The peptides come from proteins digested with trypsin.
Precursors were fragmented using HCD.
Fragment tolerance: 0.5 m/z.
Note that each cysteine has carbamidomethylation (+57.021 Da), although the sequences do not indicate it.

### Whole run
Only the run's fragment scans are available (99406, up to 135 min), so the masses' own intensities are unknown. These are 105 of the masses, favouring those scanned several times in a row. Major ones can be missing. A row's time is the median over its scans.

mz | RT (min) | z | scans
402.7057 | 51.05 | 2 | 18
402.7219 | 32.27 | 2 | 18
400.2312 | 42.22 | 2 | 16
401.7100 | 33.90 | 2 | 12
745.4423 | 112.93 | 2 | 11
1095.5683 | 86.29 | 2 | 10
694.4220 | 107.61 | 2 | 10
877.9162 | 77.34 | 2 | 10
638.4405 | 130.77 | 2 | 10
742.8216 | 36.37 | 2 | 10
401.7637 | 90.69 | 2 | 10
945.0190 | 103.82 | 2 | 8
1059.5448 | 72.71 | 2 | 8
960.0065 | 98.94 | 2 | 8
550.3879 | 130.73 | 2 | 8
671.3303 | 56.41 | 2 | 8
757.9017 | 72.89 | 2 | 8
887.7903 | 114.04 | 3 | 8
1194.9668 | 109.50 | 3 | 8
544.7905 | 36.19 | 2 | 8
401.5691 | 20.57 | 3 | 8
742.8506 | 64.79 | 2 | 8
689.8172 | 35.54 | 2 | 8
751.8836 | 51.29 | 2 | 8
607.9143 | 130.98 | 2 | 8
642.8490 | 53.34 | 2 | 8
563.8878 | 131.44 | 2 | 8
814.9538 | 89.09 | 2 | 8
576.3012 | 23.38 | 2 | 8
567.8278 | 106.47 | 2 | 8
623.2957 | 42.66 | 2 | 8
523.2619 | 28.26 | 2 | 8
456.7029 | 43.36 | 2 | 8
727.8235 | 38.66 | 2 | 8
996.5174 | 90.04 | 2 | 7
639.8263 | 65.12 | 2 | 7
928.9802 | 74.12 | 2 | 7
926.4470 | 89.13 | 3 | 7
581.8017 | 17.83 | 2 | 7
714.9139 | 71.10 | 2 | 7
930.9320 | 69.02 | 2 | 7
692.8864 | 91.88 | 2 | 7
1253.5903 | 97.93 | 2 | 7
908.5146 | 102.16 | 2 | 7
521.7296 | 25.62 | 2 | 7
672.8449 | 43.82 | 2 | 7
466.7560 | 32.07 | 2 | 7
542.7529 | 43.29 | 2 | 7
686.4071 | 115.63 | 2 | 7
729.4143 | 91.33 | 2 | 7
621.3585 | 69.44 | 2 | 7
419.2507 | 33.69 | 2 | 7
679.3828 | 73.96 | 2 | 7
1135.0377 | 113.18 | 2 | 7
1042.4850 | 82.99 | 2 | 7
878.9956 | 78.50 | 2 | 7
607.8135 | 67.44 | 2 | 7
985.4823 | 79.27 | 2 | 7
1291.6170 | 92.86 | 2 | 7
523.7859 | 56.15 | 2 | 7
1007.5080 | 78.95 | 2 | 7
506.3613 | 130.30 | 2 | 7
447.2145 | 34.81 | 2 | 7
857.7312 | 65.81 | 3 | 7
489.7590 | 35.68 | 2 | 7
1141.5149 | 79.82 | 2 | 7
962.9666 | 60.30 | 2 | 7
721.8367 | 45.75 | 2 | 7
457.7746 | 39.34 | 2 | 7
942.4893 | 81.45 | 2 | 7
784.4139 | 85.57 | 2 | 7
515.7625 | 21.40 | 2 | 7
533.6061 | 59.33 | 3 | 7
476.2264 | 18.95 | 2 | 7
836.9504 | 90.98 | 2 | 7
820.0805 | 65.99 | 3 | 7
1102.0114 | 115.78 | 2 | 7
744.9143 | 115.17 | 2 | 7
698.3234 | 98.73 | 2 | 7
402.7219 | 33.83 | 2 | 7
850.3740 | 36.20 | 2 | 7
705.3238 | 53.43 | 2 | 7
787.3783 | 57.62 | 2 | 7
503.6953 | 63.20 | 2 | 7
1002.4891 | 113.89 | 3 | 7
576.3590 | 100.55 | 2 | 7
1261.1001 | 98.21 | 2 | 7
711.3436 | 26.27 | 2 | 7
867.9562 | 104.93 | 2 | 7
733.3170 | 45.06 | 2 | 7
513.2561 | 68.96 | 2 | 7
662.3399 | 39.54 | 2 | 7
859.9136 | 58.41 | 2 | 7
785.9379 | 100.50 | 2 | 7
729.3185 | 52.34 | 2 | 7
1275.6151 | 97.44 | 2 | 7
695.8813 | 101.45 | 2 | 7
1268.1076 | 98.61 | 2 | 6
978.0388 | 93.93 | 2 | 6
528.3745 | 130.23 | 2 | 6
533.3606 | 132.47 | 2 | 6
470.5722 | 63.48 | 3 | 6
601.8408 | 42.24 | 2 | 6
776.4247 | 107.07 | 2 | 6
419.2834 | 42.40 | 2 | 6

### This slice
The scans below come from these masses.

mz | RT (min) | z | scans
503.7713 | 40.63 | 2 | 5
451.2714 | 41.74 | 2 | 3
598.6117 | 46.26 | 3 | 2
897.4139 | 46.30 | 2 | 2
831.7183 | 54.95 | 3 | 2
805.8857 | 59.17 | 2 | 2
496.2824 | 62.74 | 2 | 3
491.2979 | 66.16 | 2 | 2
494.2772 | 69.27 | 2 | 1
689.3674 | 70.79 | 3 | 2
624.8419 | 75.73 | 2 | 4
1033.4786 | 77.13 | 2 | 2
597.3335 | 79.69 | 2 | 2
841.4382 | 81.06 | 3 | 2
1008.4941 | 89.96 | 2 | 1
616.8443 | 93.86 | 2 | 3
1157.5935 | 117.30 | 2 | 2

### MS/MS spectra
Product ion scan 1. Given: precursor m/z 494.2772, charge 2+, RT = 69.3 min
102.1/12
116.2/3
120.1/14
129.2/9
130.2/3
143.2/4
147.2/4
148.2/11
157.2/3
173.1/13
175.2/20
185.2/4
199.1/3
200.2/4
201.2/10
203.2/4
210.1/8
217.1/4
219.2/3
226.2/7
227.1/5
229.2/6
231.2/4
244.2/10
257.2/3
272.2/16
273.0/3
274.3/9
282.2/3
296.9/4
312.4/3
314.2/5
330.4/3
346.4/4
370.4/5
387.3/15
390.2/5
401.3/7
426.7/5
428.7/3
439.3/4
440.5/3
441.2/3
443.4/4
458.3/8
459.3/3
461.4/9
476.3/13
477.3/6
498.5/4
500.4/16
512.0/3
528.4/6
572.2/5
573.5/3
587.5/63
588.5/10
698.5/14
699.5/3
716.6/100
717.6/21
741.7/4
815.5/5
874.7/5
Explained peaks:
175.2 → y1
274.3 → y2
387.3 → y3
500.4 → y4
587.5 → y5
716.6 → y6
815.5 → y7
173.1 → b2
272.2 → b3
401.3 → b4
157.2 → y1-18
257.2 → y2-17
370.4 → y3-17
698.5 → y6-18
244.2 → a3
588.5 → y5 M+1
717.6 → y6 M+1
ID: DGVESLIVR
Reliability: high

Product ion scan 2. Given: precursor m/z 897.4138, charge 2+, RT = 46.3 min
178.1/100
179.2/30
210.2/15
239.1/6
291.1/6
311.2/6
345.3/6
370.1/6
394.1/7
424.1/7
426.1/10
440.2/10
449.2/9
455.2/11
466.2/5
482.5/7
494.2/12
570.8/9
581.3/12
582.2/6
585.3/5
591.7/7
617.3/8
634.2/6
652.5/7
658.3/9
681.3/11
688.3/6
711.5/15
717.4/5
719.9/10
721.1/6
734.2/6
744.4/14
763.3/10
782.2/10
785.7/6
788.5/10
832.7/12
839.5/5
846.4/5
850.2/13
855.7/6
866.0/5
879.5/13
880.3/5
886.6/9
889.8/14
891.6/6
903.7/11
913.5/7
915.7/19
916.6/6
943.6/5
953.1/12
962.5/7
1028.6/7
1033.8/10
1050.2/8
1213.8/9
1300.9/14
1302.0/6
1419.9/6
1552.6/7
Explained peaks:
832.7 → y8
903.7 → y9
1213.8 → y11
1300.9 → y12
494.2 → b5
581.3 → b6
744.4 → b7
891.6 → b8
962.5 → b9
1033.8 → b10
886.6 → y9-17
1419.9 → y13-18
582.2 → b6 M+1
1302.0 → y12 M+1
ID: AAVDHSYFAAAQDTGNR
Reliability: fairly high

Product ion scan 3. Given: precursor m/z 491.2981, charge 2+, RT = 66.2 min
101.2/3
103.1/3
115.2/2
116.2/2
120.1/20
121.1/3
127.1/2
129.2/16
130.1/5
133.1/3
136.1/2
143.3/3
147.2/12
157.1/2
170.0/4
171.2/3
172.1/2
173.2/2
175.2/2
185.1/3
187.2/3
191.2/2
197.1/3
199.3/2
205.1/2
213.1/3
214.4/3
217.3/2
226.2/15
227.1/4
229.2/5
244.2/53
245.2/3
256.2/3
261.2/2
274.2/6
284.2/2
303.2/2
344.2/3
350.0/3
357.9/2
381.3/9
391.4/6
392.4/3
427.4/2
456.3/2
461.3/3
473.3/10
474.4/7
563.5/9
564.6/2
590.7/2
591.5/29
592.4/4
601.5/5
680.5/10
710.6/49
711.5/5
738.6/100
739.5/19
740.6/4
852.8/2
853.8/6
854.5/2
Explained peaks:
147.2 → y1
244.2 → y2
391.4 → y3
601.5 → y5
381.3 → b3
591.5 → b5
738.6 → b6
129.2 → y1-18
226.2 → y2-18
461.3 → b4-17
563.5 → a5
120.1 → imm(F)
592.4 → b5 M+1
739.5 → b6 M+1
ID: [Gln->pyro-Glu]-QIRPLFPK
Reliability: fairly high

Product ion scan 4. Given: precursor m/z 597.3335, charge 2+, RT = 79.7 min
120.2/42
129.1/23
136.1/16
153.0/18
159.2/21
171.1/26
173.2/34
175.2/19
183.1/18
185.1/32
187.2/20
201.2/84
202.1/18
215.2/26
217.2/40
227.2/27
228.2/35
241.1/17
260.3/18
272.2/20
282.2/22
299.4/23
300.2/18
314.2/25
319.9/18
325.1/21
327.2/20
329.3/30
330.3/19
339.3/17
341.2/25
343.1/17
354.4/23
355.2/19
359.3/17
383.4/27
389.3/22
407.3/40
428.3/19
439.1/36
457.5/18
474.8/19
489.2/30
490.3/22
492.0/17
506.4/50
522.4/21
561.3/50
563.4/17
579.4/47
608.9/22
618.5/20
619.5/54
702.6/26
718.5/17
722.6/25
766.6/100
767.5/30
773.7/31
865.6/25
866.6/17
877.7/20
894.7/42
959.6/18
Explained peaks:
260.3 → y2
407.3 → y3
506.4 → y4
619.5 → y5
766.6 → y6
894.7 → y7
201.2 → b2
428.3 → b4
389.3 → y3-18
183.1 → b2-18
282.2 → b3-18
173.2 → a2
120.2 → imm(F)
767.5 → y6 M+1
ID: EAVQFLVM[Oxidation]IK
Reliability: high

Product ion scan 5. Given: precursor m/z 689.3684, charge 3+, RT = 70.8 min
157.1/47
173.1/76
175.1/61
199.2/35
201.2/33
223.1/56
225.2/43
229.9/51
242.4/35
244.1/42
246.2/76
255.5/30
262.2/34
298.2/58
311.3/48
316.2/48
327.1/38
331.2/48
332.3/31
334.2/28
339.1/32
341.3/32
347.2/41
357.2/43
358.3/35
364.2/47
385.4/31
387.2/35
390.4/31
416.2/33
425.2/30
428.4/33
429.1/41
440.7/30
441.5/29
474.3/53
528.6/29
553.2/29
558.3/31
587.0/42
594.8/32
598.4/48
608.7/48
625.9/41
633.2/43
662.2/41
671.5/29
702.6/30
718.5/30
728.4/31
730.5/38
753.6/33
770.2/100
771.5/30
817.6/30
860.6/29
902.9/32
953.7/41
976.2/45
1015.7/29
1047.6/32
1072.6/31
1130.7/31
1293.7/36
Explained peaks: no ion series assigned
ID: no peptide assigned

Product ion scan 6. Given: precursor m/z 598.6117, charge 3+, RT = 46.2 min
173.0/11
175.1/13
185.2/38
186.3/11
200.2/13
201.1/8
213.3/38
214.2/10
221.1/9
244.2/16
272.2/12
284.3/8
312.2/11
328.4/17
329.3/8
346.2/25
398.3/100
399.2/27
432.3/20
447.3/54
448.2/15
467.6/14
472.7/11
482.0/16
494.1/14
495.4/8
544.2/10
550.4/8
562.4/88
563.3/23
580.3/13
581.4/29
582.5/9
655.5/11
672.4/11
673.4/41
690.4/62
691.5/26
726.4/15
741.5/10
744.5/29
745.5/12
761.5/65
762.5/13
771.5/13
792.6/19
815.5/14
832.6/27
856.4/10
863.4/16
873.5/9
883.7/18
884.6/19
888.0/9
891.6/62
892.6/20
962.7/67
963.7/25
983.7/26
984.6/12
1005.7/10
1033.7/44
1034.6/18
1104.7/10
The same neutral mass as scan 2, in a different charge state and at about the same time. Recurring here: scan 2's b6, b7, b8, b9, b10 and y8.
Explained peaks:
175.1 → y1
346.2 → y3
447.3 → y4
562.4 → y5
690.4 → y6
761.5 → y7
832.6 → y8
581.4 → b6
744.5 → b7
891.6 → b8
962.7 → b9
482.0 → b9^2
1033.7 → b10
1104.7 → b11
672.4 → y6-18
673.4 → y6-17
726.4 → b7-18
873.5 → b8-18
448.2 → y4 M+1
582.5 → b6 M+1
691.5 → y6 M+1
745.5 → b7 M+1
762.5 → y7 M+1
892.6 → b8 M+1
963.7 → b9 M+1
1034.6 → b10 M+1
ID: AAVDHSYFAAAQDTGNR
Reliability: high

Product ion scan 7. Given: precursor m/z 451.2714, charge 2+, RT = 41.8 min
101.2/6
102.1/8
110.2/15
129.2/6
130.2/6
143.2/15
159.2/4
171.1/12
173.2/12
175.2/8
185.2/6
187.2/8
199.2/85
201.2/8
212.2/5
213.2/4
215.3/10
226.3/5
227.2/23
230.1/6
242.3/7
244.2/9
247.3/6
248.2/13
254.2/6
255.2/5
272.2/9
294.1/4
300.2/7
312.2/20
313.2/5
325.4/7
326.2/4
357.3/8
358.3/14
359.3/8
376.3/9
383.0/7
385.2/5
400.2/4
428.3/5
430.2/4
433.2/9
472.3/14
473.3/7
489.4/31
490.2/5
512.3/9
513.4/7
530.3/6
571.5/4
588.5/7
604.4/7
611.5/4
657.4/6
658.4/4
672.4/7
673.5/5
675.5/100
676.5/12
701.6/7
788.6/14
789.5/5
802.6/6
Explained peaks:
248.2 → y2
376.3 → y3
489.4 → y4
604.4 → y5
675.5 → y6
788.6 → y7
227.2 → b2
129.2 → y1-18
358.3 → y3-18
472.3 → y4-17
657.4 → y6-18
199.2 → a2
490.2 → y4 M+1
676.5 → y6 M+1
789.5 → y7 M+1
ID: LIADLQTK
Reliability: high

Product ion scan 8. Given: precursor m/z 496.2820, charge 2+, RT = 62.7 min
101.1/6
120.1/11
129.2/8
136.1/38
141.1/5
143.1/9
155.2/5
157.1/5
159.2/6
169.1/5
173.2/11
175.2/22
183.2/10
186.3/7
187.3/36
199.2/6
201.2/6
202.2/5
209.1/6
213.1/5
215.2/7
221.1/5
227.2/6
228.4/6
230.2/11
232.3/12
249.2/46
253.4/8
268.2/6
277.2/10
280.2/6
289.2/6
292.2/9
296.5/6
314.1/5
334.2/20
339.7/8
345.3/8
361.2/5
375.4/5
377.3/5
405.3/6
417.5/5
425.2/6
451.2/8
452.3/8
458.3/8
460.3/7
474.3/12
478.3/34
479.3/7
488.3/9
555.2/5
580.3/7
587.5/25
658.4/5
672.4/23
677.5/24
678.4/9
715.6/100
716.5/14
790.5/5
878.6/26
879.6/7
Explained peaks:
175.2 → y1
232.3 → y2
361.2 → y3
474.3 → y4
587.5 → y5
658.4 → y6
715.6 → y7
878.6 → y8
277.2 → b2
334.2 → b3
405.3 → b4
157.1 → y1-18
215.2 → y2-17
249.2 → a2
377.3 → a4
136.1 → imm(Y)
716.5 → y7 M+1
879.6 → y8 M+1
ID: LYGALLEGR
Reliability: high

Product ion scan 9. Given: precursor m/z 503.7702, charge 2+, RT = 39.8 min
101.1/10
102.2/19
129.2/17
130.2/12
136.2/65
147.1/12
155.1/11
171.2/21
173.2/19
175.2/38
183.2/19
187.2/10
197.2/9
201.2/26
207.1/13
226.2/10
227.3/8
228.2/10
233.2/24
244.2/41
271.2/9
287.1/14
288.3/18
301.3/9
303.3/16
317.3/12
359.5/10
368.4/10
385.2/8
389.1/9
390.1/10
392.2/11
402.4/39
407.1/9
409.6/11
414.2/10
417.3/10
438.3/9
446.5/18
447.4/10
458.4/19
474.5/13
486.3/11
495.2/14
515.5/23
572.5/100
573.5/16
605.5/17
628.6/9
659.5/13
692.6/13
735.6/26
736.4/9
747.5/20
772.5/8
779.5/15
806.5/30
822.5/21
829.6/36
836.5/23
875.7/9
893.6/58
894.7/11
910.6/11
Explained peaks:
175.2 → y1
303.3 → y2
402.4 → y3
515.5 → y4
572.5 → y5
735.6 → y6
368.4 → y6^2
806.5 → y7
201.2 → b2
605.5 → b6
183.2 → b2-18
417.3 → b4-18
102.2 → a1
173.2 → a2
244.2 → a3
136.2 → imm(Y)
573.5 → y5 M+1
736.4 → y6 M+1
ID: EAAYGIVQR
Reliability: high

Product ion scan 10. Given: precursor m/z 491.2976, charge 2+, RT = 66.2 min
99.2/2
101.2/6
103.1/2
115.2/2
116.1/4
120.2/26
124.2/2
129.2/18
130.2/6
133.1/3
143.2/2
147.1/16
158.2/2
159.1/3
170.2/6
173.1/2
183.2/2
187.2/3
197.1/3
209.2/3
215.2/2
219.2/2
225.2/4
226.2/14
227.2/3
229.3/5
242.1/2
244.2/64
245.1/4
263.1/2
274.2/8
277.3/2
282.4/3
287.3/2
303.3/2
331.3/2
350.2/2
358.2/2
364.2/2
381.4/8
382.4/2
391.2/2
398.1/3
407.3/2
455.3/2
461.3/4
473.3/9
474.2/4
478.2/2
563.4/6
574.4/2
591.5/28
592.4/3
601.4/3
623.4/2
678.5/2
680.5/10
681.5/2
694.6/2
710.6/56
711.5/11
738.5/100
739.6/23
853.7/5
Same precursor as scan 3 and at about the same time. The peaks in common include scan 3's b3, b5, b6, y1, y2, y3 and y5.
Explained peaks:
147.1 → y1
244.2 → y2
391.2 → y3
601.4 → y5
225.2 → b2
381.4 → b3
591.5 → b5
738.5 → b6
129.2 → y1-18
226.2 → y2-18
364.2 → b3-17
461.3 → b4-17
574.4 → b5-17
197.1 → a2
563.4 → a5
120.2 → imm(F)
382.4 → b3 M+1
592.4 → b5 M+1
739.6 → b6 M+1
ID: [Gln->pyro-Glu]-QIRPLFPK
Reliability: high

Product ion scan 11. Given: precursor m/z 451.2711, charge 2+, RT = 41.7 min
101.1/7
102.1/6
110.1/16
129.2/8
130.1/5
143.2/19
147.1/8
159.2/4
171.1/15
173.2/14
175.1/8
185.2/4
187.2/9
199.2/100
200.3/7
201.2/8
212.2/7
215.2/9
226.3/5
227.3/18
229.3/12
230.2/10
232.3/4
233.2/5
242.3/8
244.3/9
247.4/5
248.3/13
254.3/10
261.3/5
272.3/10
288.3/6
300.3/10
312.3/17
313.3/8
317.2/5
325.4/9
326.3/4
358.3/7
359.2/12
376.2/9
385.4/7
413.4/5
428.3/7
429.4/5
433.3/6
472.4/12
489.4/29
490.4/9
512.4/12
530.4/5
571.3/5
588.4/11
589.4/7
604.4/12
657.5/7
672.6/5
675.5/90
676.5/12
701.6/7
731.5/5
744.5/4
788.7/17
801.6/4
The same precursor as scan 7 and at about the same time. Shared peaks include scan 7's b2, y2, y3, y4, y5, y6 and y7.
Explained peaks:
147.1 → y1
248.3 → y2
376.2 → y3
489.4 → y4
604.4 → y5
675.5 → y6
788.7 → y7
227.3 → b2
413.4 → b4
129.2 → y1-18
358.3 → y3-18
472.4 → y4-17
657.5 → y6-18
199.2 → a2
385.4 → a4
490.4 → y4 M+1
676.5 → y6 M+1
ID: LIADLQTK
Reliability: high

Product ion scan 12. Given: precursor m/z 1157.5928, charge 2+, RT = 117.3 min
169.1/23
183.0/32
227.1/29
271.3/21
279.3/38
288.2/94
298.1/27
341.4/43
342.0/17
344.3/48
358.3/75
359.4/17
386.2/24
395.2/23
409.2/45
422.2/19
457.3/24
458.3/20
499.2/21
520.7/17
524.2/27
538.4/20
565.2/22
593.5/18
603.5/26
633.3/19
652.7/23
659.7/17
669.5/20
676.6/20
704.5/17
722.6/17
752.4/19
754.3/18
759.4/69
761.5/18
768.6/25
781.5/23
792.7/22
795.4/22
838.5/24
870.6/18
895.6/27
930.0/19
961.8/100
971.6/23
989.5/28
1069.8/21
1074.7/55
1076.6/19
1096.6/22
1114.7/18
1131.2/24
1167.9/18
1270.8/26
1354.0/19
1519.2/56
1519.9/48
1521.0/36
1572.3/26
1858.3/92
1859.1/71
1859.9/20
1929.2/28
Explained peaks:
288.2 → y2
603.5 → y5
704.5 → y6
961.8 → y8
1074.7 → y9
1519.2 → y13
1858.3 → y16
1929.2 → y17
386.2 → b4
457.3 → b5
1354.0 → b13
271.3 → y2-17
169.1 → b2-18
768.6 → a8
1859.1 → y16 M+1
ID: VSAQAPEITDEVLEQTLSDLR
Reliability: fairly high

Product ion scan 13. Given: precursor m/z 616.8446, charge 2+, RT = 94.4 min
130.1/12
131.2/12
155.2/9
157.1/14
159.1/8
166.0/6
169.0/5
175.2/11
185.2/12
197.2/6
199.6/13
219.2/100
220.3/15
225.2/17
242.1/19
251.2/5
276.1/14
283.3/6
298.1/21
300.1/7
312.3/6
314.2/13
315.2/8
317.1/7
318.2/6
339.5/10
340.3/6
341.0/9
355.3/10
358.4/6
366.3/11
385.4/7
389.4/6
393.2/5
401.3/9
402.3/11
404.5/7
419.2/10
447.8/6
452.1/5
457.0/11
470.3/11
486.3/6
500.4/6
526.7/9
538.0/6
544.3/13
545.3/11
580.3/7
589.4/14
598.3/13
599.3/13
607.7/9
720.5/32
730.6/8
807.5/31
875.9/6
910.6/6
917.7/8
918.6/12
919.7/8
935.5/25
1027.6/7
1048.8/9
Explained peaks:
175.2 → y1
419.2 → y3
589.4 → y5
720.5 → y6
807.5 → y7
404.5 → y7^2
935.5 → y8
185.2 → b2
401.3 → y3-18
402.3 → y3-17
157.1 → a2 or y1-18
607.7 → p-18^2
ID: ALLQSMGLPFR
Reliability: high

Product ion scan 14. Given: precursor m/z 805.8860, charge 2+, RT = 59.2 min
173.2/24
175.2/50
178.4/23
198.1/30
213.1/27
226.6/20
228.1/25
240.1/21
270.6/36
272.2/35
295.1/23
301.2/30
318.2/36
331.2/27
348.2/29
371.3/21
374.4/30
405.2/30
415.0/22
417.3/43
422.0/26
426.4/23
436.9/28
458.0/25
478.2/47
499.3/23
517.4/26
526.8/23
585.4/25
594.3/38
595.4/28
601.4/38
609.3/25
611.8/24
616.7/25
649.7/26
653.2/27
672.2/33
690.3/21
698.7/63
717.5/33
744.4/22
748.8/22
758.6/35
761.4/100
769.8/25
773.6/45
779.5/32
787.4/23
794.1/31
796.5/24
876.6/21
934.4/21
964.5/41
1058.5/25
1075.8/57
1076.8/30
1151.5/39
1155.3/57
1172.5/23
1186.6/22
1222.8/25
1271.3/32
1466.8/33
Explained peaks:
175.2 → y1
405.2 → y3
761.4 → y6
1075.8 → y9
1222.8 → y10
611.8 → y10^2
173.2 → b2
744.4 → y6-17
422.0 → y7-18^2
1058.5 → y9-17
371.3 → b4-18
1076.8 → y9 M+1
ID: ATTDFNTVQIDTER
Reliability: fairly high

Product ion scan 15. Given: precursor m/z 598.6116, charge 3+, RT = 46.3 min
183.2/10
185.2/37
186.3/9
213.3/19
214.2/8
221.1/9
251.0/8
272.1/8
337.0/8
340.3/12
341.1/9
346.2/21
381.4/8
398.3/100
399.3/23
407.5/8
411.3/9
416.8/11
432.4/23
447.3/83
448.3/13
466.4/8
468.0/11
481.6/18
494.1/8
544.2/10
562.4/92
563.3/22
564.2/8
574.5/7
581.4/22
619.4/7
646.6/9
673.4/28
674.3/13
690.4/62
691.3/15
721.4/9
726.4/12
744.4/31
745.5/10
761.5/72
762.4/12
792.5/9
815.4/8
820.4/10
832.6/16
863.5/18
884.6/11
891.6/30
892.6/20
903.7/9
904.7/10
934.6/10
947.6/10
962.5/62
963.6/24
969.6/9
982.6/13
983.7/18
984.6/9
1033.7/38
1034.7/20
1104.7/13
Same neutral mass as scan 2, at another charge and at about the same time. Shared peaks include scan 2's b6, b8, b9, b10, y8 and y9.
Explained peaks:
346.2 → y3
447.3 → y4
562.4 → y5
690.4 → y6
761.5 → y7
381.4 → y7^2
832.6 → y8
416.8 → y8^2
903.7 → y9
581.4 → b6
891.6 → b8
962.5 → b9
1033.7 → b10
1104.7 → b11
673.4 → y6-17
815.4 → y8-17
726.4 → b7-18
448.3 → y4 M+1
563.3 → y5 M+1
691.3 → y6 M+1
762.4 → y7 M+1
892.6 → b8 M+1
963.6 → b9 M+1
1034.7 → b10 M+1
ID: AAVDHSYFAAAQDTGNR
Reliability: high

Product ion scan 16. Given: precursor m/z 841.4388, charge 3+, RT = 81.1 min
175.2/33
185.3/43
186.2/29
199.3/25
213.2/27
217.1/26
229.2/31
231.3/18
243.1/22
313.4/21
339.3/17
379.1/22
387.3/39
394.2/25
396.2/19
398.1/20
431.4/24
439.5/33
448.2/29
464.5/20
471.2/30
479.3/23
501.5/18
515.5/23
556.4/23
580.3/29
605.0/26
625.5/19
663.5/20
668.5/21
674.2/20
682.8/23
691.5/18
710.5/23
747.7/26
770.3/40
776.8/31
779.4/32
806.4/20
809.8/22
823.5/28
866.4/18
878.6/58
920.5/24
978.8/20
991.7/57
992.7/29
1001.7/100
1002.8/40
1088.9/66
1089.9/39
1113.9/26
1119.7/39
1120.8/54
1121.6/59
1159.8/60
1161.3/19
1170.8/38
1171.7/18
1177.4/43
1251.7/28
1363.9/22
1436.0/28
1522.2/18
Explained peaks:
175.2 → y1
448.2 → y4
663.5 → y6
776.8 → y7
1001.7 → y9
501.5 → y9^2
1088.9 → y10
1159.8 → y11
747.7 → b7
1363.9 → b13
682.8 → b13^2
431.4 → y4-17
1002.8 → y9 M+1
1089.9 → y10 M+1
ID: GLGAEYRPGTFTLASPQLQSVSSR
Reliability: fairly high

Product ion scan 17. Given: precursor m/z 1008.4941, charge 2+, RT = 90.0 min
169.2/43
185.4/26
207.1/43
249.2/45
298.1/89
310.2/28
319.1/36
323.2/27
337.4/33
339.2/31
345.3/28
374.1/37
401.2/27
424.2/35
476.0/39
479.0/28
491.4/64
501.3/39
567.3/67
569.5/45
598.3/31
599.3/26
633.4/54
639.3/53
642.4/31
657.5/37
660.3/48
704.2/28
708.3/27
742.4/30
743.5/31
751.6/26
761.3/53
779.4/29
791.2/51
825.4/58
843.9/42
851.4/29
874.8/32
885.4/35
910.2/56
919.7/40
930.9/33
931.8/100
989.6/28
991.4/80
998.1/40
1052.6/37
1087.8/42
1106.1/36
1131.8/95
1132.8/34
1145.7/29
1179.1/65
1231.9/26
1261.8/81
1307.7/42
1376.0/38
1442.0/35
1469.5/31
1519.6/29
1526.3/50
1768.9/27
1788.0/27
Explained peaks:
1131.8 → y12
1788.0 → y19
642.4 → b6
885.4 → b9
1132.8 → y12 M+1
ID: MPDLNAGSVEAAANTVAGTAR
Reliability: fairly high

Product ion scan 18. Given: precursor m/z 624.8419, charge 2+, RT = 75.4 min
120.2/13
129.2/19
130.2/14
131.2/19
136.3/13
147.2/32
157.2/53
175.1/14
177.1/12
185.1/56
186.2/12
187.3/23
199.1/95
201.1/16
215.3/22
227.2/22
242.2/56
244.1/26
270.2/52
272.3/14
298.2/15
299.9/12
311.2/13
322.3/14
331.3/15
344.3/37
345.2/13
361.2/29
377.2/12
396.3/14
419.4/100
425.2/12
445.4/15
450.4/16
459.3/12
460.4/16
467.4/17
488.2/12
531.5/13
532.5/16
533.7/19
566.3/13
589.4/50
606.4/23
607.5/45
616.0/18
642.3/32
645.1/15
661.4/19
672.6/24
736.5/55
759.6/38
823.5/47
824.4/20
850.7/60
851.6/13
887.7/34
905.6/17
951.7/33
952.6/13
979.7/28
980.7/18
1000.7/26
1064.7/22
Relative to scan 13, the neutral mass is about 15.99 Da heavier. Shared peaks include scan 13's b2, y1, y3 and y5. Moved by the same mass: scan 13's y6 to 736.5, y7 to 823.5, y8 to 951.7.
Explained peaks:
175.1 → y1
322.3 → y2
419.4 → y3
532.5 → y4
589.4 → y5
736.5 → y6
823.5 → y7
951.7 → y8
1064.7 → y9
185.1 → b2
298.2 → b3
157.2 → a2 or y1-18
616.0 → p-18^2
120.2 → imm(F)
824.4 → y7 M+1
952.6 → y8 M+1
ID: ALLQSM[Oxidation]GLPFR
Reliability: high

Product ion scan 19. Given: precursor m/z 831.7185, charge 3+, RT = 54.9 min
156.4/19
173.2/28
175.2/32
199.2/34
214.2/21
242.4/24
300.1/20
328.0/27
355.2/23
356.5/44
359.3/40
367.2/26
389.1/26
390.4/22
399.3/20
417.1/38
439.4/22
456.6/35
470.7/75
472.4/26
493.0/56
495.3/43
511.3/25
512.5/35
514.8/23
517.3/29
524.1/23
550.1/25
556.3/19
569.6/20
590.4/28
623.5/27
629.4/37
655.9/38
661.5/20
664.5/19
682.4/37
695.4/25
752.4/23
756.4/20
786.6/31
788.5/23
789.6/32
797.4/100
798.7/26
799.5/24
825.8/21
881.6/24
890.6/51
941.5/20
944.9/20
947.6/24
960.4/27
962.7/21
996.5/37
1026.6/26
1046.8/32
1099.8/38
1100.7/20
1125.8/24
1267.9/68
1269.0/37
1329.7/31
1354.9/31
Explained peaks:
175.2 → y1
788.5 → y7
941.5 → y17^2
756.4 → y20^3
355.2 → b3
199.2 → a2
825.8 → p-18^3
ID: ILQEQMETSADNEDTGLEDAKR
Reliability: low

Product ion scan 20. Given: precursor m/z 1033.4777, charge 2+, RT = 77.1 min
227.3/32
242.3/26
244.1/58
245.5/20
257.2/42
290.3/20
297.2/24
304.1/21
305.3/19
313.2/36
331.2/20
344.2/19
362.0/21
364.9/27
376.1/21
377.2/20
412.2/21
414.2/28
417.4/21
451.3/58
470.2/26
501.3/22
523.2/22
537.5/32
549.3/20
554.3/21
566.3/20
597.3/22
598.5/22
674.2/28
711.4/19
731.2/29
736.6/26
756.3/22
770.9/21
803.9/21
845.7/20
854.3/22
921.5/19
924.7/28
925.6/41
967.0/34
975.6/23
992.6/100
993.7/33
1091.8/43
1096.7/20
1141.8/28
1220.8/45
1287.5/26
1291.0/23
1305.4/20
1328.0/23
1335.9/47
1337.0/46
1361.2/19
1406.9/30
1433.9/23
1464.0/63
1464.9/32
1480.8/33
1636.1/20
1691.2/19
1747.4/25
Explained peaks:
451.3 → y3
566.3 → y4
736.6 → y6
992.6 → y9
1091.8 → y10
1220.8 → y11
1335.9 → y12
1406.9 → y13
1464.0 → y14
845.7 → y16^2
924.7 → y18^2
975.6 → b10
549.3 → y4-17
993.7 → y9 M+1
1337.0 → y12 M+1
1464.9 → y14 M+1
ID: AM[Oxidation]TGPEGADEVNAAAVDYLR
Reliability: high

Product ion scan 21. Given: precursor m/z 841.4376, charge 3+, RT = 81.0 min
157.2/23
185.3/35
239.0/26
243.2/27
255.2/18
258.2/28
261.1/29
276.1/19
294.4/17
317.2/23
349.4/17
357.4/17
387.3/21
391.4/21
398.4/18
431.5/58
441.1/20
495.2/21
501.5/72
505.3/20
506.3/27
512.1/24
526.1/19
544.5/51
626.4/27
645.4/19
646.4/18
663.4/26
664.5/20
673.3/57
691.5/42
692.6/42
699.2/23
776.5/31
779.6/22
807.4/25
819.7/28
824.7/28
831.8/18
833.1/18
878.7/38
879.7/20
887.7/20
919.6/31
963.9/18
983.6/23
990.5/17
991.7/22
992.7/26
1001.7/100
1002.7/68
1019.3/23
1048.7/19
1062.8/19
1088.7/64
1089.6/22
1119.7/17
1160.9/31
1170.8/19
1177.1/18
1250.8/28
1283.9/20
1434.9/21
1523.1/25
The same precursor as scan 16 and at about the same time. Shared peaks include scan 16's y6, y7, y9, y9^2 and y10.
Explained peaks:
349.4 → y3
663.4 → y6
776.5 → y7
1001.7 → y9
501.5 → y9^2
1088.7 → y10
699.2 → y19^3
1250.8 → b12
1434.9 → b14
157.2 → y1-18
1089.6 → y10 M+1
ID: GLGAEYRPGTFTLASPQLQSVSSR
Reliability: fairly high

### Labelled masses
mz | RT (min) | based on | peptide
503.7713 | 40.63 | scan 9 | EAAYGIVQR
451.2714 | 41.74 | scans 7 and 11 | LIADLQTK
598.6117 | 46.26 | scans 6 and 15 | AAVDHSYFAAAQDTGNR
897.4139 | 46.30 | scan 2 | AAVDHSYFAAAQDTGNR
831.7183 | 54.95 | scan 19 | ILQEQMETSADNEDTGLEDAKR (uncertain)
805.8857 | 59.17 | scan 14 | ATTDFNTVQIDTER
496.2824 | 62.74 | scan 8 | LYGALLEGR
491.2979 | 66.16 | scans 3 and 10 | [Gln->pyro-Glu]-QIRPLFPK
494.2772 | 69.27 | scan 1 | DGVESLIVR
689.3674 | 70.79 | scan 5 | no label
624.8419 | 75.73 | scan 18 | ALLQSM[Oxidation]GLPFR
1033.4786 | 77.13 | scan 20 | AM[Oxidation]TGPEGADEVNAAAVDYLR
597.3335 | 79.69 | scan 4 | EAVQFLVM[Oxidation]IK
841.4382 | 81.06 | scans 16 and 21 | GLGAEYRPGTFTLASPQLQSVSSR
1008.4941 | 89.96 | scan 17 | MPDLNAGSVEAAANTVAGTAR
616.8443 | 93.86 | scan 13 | ALLQSMGLPFR
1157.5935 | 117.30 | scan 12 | VSAQAPEITDEVLEQTLSDLR